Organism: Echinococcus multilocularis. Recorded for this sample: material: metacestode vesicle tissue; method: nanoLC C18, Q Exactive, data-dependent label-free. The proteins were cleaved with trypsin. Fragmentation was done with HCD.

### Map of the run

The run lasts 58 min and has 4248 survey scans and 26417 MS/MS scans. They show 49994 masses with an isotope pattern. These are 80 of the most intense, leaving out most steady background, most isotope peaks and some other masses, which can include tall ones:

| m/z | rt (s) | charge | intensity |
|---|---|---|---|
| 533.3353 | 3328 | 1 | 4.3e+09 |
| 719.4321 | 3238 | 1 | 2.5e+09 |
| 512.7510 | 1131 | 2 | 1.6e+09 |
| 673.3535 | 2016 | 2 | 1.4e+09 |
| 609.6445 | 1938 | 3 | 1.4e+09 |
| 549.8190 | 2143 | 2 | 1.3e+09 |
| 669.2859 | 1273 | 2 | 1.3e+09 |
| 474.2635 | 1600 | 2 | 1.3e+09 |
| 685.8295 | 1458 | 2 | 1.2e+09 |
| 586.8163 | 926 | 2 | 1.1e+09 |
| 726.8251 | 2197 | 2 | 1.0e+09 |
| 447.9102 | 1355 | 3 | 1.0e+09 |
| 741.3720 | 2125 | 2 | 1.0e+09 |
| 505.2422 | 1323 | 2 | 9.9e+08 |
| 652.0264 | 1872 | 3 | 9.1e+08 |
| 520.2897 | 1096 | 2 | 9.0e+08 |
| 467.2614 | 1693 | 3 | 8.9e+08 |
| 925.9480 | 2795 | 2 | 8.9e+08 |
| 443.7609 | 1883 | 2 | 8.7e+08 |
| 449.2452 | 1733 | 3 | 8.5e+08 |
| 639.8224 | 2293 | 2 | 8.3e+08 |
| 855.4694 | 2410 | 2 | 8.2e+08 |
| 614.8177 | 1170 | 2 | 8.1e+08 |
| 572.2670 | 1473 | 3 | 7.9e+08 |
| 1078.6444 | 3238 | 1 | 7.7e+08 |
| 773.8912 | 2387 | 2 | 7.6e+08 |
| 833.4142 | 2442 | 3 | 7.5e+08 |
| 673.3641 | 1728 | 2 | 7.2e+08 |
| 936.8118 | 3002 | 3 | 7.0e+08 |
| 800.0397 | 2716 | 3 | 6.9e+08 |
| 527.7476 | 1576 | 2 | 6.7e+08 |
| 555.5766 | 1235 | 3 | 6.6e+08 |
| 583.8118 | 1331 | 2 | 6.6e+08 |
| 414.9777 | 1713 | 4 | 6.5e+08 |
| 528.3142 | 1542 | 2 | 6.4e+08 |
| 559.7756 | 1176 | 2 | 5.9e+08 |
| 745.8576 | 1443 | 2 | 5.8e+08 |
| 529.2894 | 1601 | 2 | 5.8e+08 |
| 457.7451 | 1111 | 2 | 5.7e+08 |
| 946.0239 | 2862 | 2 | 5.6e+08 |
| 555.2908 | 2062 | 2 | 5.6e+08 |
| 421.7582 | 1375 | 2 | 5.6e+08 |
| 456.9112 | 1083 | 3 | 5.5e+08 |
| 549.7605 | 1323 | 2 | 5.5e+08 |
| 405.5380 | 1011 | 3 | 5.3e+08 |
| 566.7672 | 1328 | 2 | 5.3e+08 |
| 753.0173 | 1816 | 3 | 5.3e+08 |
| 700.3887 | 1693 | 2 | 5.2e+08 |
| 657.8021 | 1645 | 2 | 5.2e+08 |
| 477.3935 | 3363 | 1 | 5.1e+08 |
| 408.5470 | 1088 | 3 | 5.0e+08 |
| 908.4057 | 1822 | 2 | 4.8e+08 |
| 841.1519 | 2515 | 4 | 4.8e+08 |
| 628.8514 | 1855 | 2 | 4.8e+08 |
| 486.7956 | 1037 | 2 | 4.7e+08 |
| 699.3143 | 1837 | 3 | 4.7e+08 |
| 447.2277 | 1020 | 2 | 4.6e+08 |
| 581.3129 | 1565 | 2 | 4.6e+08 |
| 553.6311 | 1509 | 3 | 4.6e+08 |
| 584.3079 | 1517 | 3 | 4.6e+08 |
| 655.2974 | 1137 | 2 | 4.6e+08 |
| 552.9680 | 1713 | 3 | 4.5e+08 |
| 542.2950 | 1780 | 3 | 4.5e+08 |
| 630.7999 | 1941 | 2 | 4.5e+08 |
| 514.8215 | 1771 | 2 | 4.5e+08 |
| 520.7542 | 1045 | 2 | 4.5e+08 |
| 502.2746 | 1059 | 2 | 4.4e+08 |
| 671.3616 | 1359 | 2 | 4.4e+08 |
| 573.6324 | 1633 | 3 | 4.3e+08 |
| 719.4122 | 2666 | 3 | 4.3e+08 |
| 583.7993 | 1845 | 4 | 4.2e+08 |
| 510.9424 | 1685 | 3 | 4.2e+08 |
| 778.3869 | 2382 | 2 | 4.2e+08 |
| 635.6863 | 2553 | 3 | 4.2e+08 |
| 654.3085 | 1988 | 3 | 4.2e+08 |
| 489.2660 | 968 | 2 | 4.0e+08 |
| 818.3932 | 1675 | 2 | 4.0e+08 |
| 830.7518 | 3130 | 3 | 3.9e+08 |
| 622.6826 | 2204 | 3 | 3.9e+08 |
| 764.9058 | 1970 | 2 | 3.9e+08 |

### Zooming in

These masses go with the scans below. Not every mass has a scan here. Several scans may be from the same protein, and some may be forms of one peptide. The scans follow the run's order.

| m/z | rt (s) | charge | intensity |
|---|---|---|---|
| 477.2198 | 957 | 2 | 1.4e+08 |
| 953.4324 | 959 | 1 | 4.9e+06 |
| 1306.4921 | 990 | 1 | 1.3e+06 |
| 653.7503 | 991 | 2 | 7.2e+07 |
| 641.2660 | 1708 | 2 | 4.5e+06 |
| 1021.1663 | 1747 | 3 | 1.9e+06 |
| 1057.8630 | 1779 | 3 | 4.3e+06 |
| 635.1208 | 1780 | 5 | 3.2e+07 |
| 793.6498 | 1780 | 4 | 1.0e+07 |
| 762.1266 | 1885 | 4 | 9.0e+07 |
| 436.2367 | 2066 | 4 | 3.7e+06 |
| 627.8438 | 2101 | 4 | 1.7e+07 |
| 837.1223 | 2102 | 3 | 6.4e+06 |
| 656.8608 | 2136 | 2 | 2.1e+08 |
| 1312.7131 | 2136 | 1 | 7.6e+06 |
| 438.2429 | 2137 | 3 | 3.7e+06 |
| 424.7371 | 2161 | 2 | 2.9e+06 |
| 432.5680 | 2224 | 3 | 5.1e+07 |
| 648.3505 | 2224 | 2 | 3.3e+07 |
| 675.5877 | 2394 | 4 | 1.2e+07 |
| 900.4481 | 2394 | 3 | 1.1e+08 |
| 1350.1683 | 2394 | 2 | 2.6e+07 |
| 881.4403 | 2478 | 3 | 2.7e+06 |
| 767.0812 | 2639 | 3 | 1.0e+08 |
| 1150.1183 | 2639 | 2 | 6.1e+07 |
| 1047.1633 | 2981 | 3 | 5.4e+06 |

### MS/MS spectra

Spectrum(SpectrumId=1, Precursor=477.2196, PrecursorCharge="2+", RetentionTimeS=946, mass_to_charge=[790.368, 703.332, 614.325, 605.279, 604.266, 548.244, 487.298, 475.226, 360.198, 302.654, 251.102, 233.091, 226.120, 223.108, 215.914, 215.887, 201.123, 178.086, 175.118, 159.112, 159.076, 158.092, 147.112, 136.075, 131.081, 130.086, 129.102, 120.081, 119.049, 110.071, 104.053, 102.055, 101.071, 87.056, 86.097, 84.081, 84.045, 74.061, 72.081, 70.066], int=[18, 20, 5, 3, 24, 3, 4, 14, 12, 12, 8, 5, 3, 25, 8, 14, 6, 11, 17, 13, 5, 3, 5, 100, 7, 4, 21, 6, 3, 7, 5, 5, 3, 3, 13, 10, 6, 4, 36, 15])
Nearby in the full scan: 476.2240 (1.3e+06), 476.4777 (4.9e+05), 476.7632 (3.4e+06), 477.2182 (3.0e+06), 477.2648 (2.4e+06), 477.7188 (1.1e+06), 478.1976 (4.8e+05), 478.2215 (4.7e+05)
Interpretation: YSVEDNAR (confidence 0.99)
Source protein: Fructose-bisphosphate aldolase (FBPA, Q9GP32)
Identified fragments: immonium Y = 136.08, immonium V = 72.08, a2 = 223.11, y5 = 604.27, y6 = 703.33, y7 = 790.37, y1 = 175.12, y4 = 475.23, y3 = 360.20, b2 = 251.10, immonium E-18 = 84.05, immonium E = 102.06, b2-18 = 233.09, immonium N = 87.06, y1-17 = 158.09

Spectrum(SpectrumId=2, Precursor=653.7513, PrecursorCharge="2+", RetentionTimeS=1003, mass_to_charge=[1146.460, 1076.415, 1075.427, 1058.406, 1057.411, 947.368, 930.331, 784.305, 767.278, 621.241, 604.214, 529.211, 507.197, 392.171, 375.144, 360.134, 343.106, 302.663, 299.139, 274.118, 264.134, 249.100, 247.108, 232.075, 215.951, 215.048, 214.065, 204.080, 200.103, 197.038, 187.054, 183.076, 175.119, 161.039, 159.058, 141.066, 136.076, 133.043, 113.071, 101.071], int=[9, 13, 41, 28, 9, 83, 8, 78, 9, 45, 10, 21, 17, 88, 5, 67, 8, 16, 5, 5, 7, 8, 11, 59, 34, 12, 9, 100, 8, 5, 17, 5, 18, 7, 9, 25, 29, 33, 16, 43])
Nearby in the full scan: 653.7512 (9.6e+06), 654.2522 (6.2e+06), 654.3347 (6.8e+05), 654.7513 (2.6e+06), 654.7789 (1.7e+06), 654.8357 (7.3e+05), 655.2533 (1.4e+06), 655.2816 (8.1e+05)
Interpretation: C(+57.02)AQYYNDGC(+57.02)R (confidence 0.99)
Source protein: Fructose-bisphosphate aldolase (FBPA, Q9GP32)
Identified fragments: a2 = 204.08, y3 = 392.17, y7 = 947.37, y6 = 784.31, b3 = 360.13, b2 = 232.08, y5 = 621.24, immonium Q = 101.07, y8 = 1075.43, a1 = 133.04, immonium Y = 136.08, y8-17 = 1058.41, y8-18(2+) = 529.21, y1 = 175.12, y4 = 507.20, y5-17 = 604.21, y9 = 1146.46, y8-18 = 1057.41, b2-18 = 214.07, y6-17 = 767.28, b3-17 = 343.11, int AQ = 200.10, y3-17 = 375.14

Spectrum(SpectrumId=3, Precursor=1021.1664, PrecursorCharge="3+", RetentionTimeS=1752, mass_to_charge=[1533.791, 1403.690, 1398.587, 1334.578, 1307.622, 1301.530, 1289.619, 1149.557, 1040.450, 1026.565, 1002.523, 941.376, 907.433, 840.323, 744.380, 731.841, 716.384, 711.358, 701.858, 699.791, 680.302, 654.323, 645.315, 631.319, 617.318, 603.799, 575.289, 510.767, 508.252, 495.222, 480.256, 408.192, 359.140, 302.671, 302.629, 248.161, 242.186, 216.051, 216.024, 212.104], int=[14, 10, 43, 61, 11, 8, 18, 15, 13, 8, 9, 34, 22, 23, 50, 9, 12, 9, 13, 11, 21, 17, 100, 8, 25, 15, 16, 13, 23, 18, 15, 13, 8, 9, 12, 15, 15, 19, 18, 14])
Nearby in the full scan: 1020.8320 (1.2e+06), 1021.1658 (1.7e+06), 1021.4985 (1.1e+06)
Interpretation: ALADHHVYLEGTLLKPNM(+15.99)VTC(+57.02)GQSC(+57.02)TK isolated at M+2 (confidence 0.99)
Source protein: Fructose-bisphosphate aldolase (FBPA, Q9GP32)
Identified fragments: b6 = 645.32, y12-64 = 1334.58, b7 = 744.38, y12 = 1398.59, y8 = 941.38, a6 = 617.32, b5 = 508.25, y7 = 840.32, b8 = 907.43, y6 = 680.30, y4 = 495.22, b12-18 = 1289.62, b12(2+) = 654.32, b10(2+) = 575.29, b11(2+) = 603.80, a5 = 480.26, y2 = 248.16, int LK = 242.19, b10 = 1149.56, int PN = 212.10, b14 = 1533.79, b13-18(2+) = 701.86, y3 = 408.19, b9(2+) = 510.77, y9 = 1040.45, a7 = 716.38, y12(2+) = 699.79, b12 = 1307.62, b9-18 = 1002.52, y11 = 1301.53, int PNM(+15.99) = 359.14

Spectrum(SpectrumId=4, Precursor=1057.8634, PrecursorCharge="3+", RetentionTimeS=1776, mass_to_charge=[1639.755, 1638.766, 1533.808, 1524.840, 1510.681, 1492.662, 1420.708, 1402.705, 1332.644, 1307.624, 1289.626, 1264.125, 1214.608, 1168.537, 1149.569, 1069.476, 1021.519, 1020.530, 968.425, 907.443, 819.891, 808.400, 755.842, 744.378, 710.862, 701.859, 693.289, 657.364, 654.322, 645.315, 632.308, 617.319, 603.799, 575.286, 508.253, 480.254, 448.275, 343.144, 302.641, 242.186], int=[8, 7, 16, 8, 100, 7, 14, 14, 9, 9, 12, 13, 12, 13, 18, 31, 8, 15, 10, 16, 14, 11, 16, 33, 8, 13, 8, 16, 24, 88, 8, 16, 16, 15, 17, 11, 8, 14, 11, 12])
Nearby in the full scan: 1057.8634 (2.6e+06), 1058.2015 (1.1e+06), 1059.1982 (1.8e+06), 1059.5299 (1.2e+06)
Interpretation: ALADHHVYLEGTLLKPNMVTC(+57.02)GQSC(+57.02)TKK (confidence 0.99)
Source protein: Fructose-bisphosphate aldolase (FBPA, Q9GP32)
Identified fragments: y13 = 1510.68, b6 = 645.32, b7 = 744.38, y9 = 1069.48, b12(2+) = 654.32, b10 = 1149.57, b5 = 508.25, b8 = 907.44, y13(2+) = 755.84, a6 = 617.32, b11(2+) = 603.80, b14 = 1533.81, b10(2+) = 575.29, b9 = 1020.53, y14(2+) = 819.89, int PNM = 343.14, b13-18 = 1402.71, b13 = 1420.71, y22(2+) = 1264.13, b13-18(2+) = 701.86, y10 = 1168.54, int LK = 242.19, y21(2+) = 1214.61, b12-18 = 1289.63, y7 = 808.40, a5 = 480.25, y8 = 968.43, y23(2+) = 1332.64, b12 = 1307.62, b13(2+) = 710.86, y13-18 = 1492.66, y14 = 1638.77

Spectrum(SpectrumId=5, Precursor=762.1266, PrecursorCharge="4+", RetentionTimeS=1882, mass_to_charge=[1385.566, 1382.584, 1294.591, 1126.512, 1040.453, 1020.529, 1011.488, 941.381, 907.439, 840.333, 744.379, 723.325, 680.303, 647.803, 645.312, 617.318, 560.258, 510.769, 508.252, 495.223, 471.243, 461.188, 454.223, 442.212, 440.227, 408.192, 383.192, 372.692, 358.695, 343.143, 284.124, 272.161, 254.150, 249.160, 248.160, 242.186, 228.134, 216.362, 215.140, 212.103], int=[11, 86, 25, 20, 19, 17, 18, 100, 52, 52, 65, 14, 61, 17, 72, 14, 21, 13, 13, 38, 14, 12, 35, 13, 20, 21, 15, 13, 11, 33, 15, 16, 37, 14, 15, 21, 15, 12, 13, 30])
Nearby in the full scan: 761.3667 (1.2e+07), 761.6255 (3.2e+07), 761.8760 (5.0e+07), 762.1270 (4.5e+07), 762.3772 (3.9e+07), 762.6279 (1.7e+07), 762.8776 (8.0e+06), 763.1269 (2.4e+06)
Interpretation: ALADHHVYLEGTLLKPNMVTC(+57.02)GQSC(+57.02)TK isolated at M+2 (confidence 0.99)
Source protein: Fructose-bisphosphate aldolase (FBPA, Q9GP32)
Identified fragments: y8 = 941.38, y12 = 1382.58, b6 = 645.31, b7 = 744.38, y6 = 680.30, y7 = 840.33, b8 = 907.44, y4 = 495.22, int GTL-18 = 254.15, b8(2+) = 454.22, int PNM = 343.14, int PN = 212.10, int LK = 242.19, y3 = 408.19, y9 = 1040.45, b9 = 1020.53, int GTL = 272.16, y2 = 248.16, a6 = 617.32, b7(2+) = 372.69, b5 = 508.25, b9(2+) = 510.77, int TL = 215.14, int PNMV = 442.21, int ADHH = 461.19

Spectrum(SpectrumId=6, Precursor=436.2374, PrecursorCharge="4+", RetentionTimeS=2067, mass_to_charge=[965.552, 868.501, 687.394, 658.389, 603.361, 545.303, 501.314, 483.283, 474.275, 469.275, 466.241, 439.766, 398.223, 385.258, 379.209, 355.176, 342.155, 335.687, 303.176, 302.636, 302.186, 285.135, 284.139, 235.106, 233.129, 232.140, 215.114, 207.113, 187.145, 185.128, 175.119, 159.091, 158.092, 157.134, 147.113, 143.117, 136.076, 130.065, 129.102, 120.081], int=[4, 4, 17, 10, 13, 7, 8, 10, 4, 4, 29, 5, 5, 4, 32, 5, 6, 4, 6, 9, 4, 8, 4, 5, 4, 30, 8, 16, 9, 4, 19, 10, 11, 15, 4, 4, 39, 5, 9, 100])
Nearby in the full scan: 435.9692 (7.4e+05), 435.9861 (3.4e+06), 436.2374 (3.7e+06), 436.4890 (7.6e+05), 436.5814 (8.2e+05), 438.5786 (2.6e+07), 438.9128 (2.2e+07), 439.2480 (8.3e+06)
Interpretation: YPGKKPWALSFSFGR isolated at M+1 (confidence 0.85)
Source protein: Fructose-bisphosphate aldolase (FBPA, Q9GP32)
Identified fragments: immonium F = 120.08, immonium Y = 136.08, y3 = 379.21, y2 = 232.14, y4 = 466.24, y1 = 175.12, int SF-28 = 207.11, int AL-28 = 157.13, y1-17 = 158.09, immonium W = 159.09, y2-17 = 215.11, y6-17(2+) = 342.16, int PWA = 355.18, int SF = 235.11, int PW = 284.14, a2 = 233.13, int AL = 185.13

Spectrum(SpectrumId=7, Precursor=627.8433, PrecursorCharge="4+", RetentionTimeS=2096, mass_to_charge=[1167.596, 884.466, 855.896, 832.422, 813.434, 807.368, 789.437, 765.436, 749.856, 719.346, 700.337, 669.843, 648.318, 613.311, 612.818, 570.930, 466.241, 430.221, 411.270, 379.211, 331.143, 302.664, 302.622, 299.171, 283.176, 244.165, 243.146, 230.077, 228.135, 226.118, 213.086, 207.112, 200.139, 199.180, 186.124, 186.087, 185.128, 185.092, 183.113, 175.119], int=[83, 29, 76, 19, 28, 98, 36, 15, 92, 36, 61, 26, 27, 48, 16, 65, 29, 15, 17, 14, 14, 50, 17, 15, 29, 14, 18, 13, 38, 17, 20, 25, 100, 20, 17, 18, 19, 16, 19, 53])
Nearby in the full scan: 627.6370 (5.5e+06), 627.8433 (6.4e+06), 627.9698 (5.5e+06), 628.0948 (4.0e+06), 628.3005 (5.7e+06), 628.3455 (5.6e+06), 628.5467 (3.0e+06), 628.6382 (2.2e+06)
Interpretation: NLNAINKYPGKKPWALSFSFGR (confidence 0.90)
Source protein: Fructose-bisphosphate aldolase (FBPA, Q9GP32)
Identified fragments: a2 = 200.14, y10 = 1167.60, y6 = 700.34, y1 = 175.12, y5 = 613.31, b2 = 228.14, y14(2+) = 789.44, y4 = 466.24, y8 = 884.47, int PGK = 283.18, y7 = 813.43, int PGKK = 411.27, int LNA = 299.17, y3 = 379.21

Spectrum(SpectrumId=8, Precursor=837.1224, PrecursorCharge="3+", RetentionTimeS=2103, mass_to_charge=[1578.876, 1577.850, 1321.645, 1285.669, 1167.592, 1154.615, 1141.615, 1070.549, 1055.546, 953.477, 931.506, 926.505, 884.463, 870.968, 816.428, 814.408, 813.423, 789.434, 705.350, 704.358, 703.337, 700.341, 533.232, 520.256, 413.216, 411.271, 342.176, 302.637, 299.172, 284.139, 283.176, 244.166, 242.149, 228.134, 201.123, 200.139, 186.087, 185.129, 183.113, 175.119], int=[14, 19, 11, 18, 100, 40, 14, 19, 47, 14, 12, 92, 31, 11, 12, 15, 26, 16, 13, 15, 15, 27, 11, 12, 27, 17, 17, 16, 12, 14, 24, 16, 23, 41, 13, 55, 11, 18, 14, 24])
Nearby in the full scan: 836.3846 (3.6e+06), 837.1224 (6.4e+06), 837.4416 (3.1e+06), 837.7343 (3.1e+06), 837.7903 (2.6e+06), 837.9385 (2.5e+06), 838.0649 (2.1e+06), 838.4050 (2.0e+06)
Interpretation: NLNAINKYPGKKPWALSFSFGR isolated at M+1 (confidence 0.98)
Source protein: Fructose-bisphosphate aldolase (FBPA, Q9GP32)
Identified fragments: y10 = 1167.59, y16-17(2+) = 926.51, a2 = 200.14, b2 = 228.13, y8 = 884.46, b4 = 413.22, y6 = 700.34, y7 = 813.42, y1 = 175.12, int PGK = 283.18, y9 = 1070.55, y14 = 1577.85, int AI = 185.13, b3 = 342.18, int PGKK = 411.27, y14(2+) = 789.43, int PW = 284.14, int LS-18 = 183.11, int LS = 201.12, int LNA = 299.17, b8 = 931.51, y15(2+) = 870.97, int NA = 186.09

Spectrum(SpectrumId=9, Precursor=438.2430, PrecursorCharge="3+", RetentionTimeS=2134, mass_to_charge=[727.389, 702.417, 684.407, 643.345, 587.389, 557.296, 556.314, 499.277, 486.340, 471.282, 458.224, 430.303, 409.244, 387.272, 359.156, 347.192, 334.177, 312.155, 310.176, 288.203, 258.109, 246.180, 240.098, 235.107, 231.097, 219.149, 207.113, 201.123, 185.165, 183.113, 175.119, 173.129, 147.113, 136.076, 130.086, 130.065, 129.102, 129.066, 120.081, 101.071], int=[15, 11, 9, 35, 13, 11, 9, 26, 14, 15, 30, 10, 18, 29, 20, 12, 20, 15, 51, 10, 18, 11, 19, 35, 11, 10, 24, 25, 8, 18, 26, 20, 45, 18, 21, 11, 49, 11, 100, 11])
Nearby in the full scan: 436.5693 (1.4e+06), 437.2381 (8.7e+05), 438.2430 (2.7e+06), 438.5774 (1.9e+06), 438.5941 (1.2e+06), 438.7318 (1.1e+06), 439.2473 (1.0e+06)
Interpretation: VTEQVLSFVYK (confidence 0.99)
Source protein: Fructose-bisphosphate aldolase (FBPA, Q9GP32)
Identified fragments: immonium F = 120.08, y2 = 310.18, y1-18 = 129.10, y1 = 147.11, int SF = 235.11, y5 = 643.35, b4 = 458.22, b2 = 201.12, int SF-28 = 207.11, y1-17 = 130.09, a2 = 173.13, int TEQ = 359.16, int SFV = 334.18, int EQ-18 = 240.10, immonium Y = 136.08, y3 = 409.24, b2-18 = 183.11, int EQ = 258.11, b3-18 = 312.16, immonium Q = 101.07, int TE = 231.10, b5 = 557.30, y4 = 556.31

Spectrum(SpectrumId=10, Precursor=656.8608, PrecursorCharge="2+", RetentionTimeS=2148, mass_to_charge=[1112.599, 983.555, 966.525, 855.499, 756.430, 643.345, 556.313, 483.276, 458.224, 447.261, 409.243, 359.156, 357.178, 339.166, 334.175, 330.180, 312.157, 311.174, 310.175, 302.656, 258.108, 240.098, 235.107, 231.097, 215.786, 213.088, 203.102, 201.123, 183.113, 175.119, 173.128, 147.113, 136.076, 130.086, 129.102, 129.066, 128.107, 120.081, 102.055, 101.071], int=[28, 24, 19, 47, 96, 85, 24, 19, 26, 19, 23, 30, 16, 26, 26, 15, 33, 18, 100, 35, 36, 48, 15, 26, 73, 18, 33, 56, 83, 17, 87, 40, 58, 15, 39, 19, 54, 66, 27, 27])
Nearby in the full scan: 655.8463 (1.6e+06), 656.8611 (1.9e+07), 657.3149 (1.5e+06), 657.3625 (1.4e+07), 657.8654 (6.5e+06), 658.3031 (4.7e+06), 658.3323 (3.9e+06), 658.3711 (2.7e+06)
Same neutral mass as scan 9, at another charge and at about the same time. The peaks in common include that scan's b2, b4, y1, y2, y3, y4 and y5.
Interpretation: VTEQVLSFVYK (confidence 0.99)
Source protein: Fructose-bisphosphate aldolase (FBPA, Q9GP32)
Identified fragments: y2 = 310.18, y6 = 756.43, a2 = 173.13, y5 = 643.35, b2-18 = 183.11, immonium F = 120.08, immonium Y = 136.08, b2 = 201.12, int EQ-18 = 240.10, y7 = 855.50, y1 = 147.11, y1-18 = 129.10, int EQ = 258.11, int TE-28 = 203.10, b3-18 = 312.16, int TEQ = 359.16, y9 = 1112.60, immonium Q = 101.07, immonium E = 102.06, int TE = 231.10, int EQV-18 = 339.17, b4 = 458.22, int SFV = 334.18, y4 = 556.31, y8 = 983.56, y3 = 409.24, y8-18(2+) = 483.28, y8-17 = 966.53, int VLSF = 447.26, int TE-18 = 213.09, int EQV = 357.18, int SF = 235.11, y1-17 = 130.09

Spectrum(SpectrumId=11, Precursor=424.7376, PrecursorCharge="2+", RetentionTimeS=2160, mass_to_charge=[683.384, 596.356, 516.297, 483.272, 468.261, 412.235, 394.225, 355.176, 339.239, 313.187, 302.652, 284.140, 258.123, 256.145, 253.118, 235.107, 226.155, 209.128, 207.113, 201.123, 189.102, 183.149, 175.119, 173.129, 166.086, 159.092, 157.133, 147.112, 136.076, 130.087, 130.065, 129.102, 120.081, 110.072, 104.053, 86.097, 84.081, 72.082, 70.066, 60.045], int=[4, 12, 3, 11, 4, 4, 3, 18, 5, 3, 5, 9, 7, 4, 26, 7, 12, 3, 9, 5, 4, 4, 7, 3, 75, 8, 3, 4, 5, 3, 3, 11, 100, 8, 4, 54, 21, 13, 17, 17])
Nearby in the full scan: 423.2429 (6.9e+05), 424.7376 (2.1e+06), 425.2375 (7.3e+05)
Interpretation: KPWALSF (confidence 0.98)
Source protein: Fructose-bisphosphate aldolase (FBPA, Q9GP32)
Identified fragments: immonium F = 120.08, y1 = 166.09, immonium L/I = 86.10, y2 = 253.12, immonium K-17 = 84.08, int PWA = 355.18, immonium S = 60.05, immonium P = 70.07, b5 = 596.36, b2 = 226.16, b4 = 483.27, int PW = 284.14, immonium W = 159.09, int WA = 258.12, y2-18 = 235.11, int LS = 201.12, b6 = 683.38, int PWAL = 468.26, int PW-28 = 256.15, b3 = 412.24, b2-17 = 209.13, int LS-28 = 173.13, b3-18 = 394.23

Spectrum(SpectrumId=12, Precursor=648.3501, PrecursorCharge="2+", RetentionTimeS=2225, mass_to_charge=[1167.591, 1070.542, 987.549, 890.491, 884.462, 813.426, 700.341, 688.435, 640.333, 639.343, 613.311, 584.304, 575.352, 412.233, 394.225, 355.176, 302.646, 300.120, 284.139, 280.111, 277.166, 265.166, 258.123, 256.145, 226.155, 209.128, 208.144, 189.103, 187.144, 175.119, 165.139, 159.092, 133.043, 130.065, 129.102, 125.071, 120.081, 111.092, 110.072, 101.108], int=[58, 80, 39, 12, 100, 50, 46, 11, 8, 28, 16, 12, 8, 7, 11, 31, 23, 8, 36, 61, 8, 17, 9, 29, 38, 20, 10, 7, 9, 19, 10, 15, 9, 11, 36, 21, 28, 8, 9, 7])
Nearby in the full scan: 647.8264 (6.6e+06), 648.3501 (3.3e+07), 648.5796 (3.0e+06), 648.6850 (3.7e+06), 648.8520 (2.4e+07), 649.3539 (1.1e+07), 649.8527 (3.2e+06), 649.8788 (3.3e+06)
Compared with scan 11, the neutral mass is about 447.23 Da heavier. Recurring here: that scan's b2 and b3. Shifted by that mass: that scan's y1 to 613.31 (y5 here), y2 to 700.34 (y6 here).
Interpretation: KPWALSFSFGR (confidence 0.99)
Source protein: Fructose-bisphosphate aldolase (FBPA, Q9GP32)
Identified fragments: y8 = 884.46, y9 = 1070.54, y10 = 1167.59, y7 = 813.43, y6 = 700.34, b2 = 226.16, int PW = 284.14, int PWA = 355.18, int PW-28 = 256.15, parent-18(2+) = 639.34, immonium F = 120.08, b2-17 = 209.13, y1 = 175.12, y5 = 613.31, immonium W = 159.09, y10(2+) = 584.30, b3-18 = 394.23, b2-18 = 208.14, int WA = 258.12, a1 = 101.11, b3 = 412.23
Another precursor seems to contribute: C(+57.02)FPSDLSLLSR, charge 2, m/z 647.83; its peaks: y5 = 575.35, y6 = 688.44, y8 = 890.49, y9 = 987.55

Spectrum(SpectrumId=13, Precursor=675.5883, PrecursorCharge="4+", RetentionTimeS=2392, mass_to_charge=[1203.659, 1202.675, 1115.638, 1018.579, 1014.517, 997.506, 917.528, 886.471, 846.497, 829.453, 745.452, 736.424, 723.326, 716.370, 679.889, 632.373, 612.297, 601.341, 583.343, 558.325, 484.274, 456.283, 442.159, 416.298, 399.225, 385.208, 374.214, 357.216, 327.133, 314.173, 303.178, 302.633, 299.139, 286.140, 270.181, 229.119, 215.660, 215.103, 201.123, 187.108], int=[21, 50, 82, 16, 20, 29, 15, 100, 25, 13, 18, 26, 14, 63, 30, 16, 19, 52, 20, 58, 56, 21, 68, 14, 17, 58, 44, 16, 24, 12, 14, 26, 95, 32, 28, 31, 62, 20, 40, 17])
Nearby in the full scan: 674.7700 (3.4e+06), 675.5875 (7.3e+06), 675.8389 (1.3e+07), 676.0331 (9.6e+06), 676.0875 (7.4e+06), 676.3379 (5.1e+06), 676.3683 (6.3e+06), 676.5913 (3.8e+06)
Interpretation: VDLGVVPLGGTADEC(+57.02)TTQGLDNLAQR (confidence 0.90)
Source protein: Fructose-bisphosphate aldolase (FBPA, Q9GP32)
Identified fragments: y8 = 886.47, y6 = 716.37, b4 = 385.21, b5 = 484.27, y5 = 601.34, y3 = 374.21, int DLG = 286.14, y9-17 = 997.51, int LGV = 270.18, a5 = 456.28, b6 = 583.34, b2 = 215.10, a2 = 187.11, a4 = 357.22, y2 = 303.18, y7 = 829.45
Another precursor seems to contribute: YYDILGVSPTATLSEIRK, charge 3, m/z 676.04; its peaks: b2 = 327.13, y3 = 416.30, b3 = 442.16, y5 = 632.37, y6 = 745.45, y10 = 1115.64, y11 = 1202.68

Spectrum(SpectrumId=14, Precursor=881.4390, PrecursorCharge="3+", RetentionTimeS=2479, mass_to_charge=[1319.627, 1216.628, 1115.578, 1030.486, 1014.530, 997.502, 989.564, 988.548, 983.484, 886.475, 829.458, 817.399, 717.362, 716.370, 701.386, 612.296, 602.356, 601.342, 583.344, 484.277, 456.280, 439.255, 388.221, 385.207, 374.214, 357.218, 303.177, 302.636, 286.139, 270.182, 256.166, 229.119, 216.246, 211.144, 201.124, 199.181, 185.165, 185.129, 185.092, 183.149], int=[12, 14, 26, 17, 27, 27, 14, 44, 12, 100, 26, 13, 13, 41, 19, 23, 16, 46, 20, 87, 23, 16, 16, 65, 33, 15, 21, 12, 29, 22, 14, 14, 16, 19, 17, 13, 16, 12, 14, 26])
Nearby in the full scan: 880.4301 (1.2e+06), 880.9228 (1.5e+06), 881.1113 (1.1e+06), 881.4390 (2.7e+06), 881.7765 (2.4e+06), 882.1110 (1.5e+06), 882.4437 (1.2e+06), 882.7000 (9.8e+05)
Compared with scan 13, the neutral mass is about 57.03 Da lighter. The peaks in common include that scan's b5, b6, y2, y3, y5, y6, y7 and y8.
Interpretation: VDLGVVPLGGTADECTTQGLDNLAQR (confidence 0.99)
Source protein: Fructose-bisphosphate aldolase (FBPA, Q9GP32)
Identified fragments: y8 = 886.48, b5 = 484.28, b4 = 385.21, y5 = 601.34, y6 = 716.37, y3 = 374.21, int DLG = 286.14, y9-17 = 997.50, y9 = 1014.53, y7 = 829.46, y10 = 1115.58, int PL-28 = 183.15, a5 = 456.28, int LGV = 270.18, y2 = 303.18, b6 = 583.34, int PL = 211.14, y20(2+) = 1030.49, int DL-28 = 201.12, int GVV = 256.17, y11 = 1216.63, int DL = 229.12, y12 = 1319.63, int LA = 185.13

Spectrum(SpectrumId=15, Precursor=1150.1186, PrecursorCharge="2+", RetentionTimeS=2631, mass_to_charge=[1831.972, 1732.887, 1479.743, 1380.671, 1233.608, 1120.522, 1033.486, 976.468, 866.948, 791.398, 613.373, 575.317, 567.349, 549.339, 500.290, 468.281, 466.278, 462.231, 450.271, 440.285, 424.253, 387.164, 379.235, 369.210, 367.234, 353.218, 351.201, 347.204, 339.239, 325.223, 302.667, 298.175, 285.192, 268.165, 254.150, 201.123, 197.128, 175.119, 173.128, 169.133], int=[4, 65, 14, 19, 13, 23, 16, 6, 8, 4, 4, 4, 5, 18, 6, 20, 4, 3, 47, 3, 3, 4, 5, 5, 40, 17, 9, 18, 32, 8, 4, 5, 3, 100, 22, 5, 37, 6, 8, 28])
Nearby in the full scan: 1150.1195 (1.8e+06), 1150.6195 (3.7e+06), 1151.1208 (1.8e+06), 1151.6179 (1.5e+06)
Interpretation: TVPVAVPGVVFLSGGQSELDATR (confidence 0.99)
Source protein: Fructose-bisphosphate aldolase (FBPA, Q9GP32)
Identified fragments: int PVA = 268.17, y17 = 1732.89, b5-18 = 450.27, int VPVA = 367.23, int VP = 197.13, int VP-28 = 169.13, y11 = 1120.52, int VPG = 254.15, b5 = 468.28, y13 = 1380.67, b6-18 = 549.34, y3 = 347.20, int VPGV = 353.22, y10 = 1033.49, y14 = 1479.74, y12 = 1233.61, y17(2+) = 866.95, a2 = 173.13, int PGVVF = 500.29, y1 = 175.12, y9 = 976.47, b3 = 298.18, b2 = 201.12, b4-18 = 379.24, b6 = 567.35, y5 = 575.32, int PGVVFL = 613.37, y4 = 462.23, a5 = 440.29

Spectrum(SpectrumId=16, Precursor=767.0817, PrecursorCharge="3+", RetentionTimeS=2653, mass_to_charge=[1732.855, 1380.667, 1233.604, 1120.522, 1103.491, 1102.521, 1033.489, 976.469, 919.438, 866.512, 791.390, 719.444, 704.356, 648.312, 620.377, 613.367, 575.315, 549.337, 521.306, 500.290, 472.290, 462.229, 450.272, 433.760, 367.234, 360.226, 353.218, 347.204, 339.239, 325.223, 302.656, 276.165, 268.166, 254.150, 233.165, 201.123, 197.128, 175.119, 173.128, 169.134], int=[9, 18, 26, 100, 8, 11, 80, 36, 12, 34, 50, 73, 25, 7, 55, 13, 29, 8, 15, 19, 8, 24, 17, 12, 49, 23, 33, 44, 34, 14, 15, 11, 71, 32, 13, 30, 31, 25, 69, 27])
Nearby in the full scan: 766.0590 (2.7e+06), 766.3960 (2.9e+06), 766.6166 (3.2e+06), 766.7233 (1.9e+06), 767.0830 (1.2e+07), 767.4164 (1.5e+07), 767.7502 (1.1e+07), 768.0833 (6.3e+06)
The same neutral mass as scan 15, in a different charge state and at about the same time. The peaks in common include that scan's y3, y4, y5, y9, y10, y11, y12 and y13.
Interpretation: TVPVAVPGVVFLSGGQSELDATR (confidence 0.99)
Source protein: Fructose-bisphosphate aldolase (FBPA, Q9GP32)
Identified fragments: y11 = 1120.52, y10 = 1033.49, int PVA = 268.17, a2 = 173.13, y7 = 791.39, int VPVA = 367.23, y3 = 347.20, y9 = 976.47, int VPGV = 353.22, int VPG = 254.15, int VP = 197.13, b2 = 201.12, y5 = 575.32, int VP-28 = 169.13, y12 = 1233.60, y1 = 175.12, y6 = 704.36, y4 = 462.23, int VFL = 360.23, y13 = 1380.67, b5-18 = 450.27, int PVAVPG = 521.31, int PGVVFL = 613.37, y8 = 919.44, y2 = 276.17, y11-18 = 1102.52, b6-18 = 549.34, y11-17 = 1103.49

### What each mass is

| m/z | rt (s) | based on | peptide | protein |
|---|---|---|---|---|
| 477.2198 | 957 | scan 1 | YSVEDNAR | FBPA |
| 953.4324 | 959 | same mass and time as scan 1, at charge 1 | YSVEDNAR | FBPA |
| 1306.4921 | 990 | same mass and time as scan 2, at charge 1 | C(+57.02)AQYYNDGC(+57.02)R | FBPA |
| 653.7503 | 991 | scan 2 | C(+57.02)AQYYNDGC(+57.02)R | FBPA |
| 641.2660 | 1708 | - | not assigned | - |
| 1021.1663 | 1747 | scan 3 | ALADHHVYLEGTLLKPNM(+15.99)VTC(+57.02)GQSC(+57.02)TK isolated at M+2 | FBPA |
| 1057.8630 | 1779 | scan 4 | ALADHHVYLEGTLLKPNMVTC(+57.02)GQSC(+57.02)TKK | FBPA |
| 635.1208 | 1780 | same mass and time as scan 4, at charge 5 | ALADHHVYLEGTLLKPNMVTC(+57.02)GQSC(+57.02)TKK | FBPA |
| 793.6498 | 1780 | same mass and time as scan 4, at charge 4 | ALADHHVYLEGTLLKPNMVTC(+57.02)GQSC(+57.02)TKK | FBPA |
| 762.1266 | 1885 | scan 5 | ALADHHVYLEGTLLKPNMVTC(+57.02)GQSC(+57.02)TK isolated at M+2 | FBPA |
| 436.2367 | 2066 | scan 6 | YPGKKPWALSFSFGR isolated at M+1 | FBPA |
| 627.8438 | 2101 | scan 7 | NLNAINKYPGKKPWALSFSFGR | FBPA |
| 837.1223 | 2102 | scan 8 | NLNAINKYPGKKPWALSFSFGR isolated at M+1 | FBPA |
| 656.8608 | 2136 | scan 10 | VTEQVLSFVYK | FBPA |
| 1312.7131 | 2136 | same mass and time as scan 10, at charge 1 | VTEQVLSFVYK | FBPA |
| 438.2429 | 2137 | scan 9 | VTEQVLSFVYK | FBPA |
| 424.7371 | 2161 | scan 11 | KPWALSF | FBPA |
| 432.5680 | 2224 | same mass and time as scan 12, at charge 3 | KPWALSFSFGR | FBPA |
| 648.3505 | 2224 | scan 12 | KPWALSFSFGR | FBPA |
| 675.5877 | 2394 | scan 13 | VDLGVVPLGGTADEC(+57.02)TTQGLDNLAQR | FBPA |
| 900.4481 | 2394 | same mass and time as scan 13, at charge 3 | VDLGVVPLGGTADEC(+57.02)TTQGLDNLAQR | FBPA |
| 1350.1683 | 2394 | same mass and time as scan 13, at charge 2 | VDLGVVPLGGTADEC(+57.02)TTQGLDNLAQR | FBPA |
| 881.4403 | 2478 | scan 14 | VDLGVVPLGGTADECTTQGLDNLAQR | FBPA |
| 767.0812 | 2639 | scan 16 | TVPVAVPGVVFLSGGQSELDATR | FBPA |
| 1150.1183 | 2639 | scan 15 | TVPVAVPGVVFLSGGQSELDATR | FBPA |
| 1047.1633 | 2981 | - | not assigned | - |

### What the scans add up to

- Scans 1, 2, 3, 4, 5, 6, 7, 8, 9, 10, 11, 12, 13, 14, 15 and 16: 11 peptides of Fructose-bisphosphate aldolase (FBPA, Q9GP32). These scans cover residues 109-144, 205-251 and 260-304 of its 363 residues.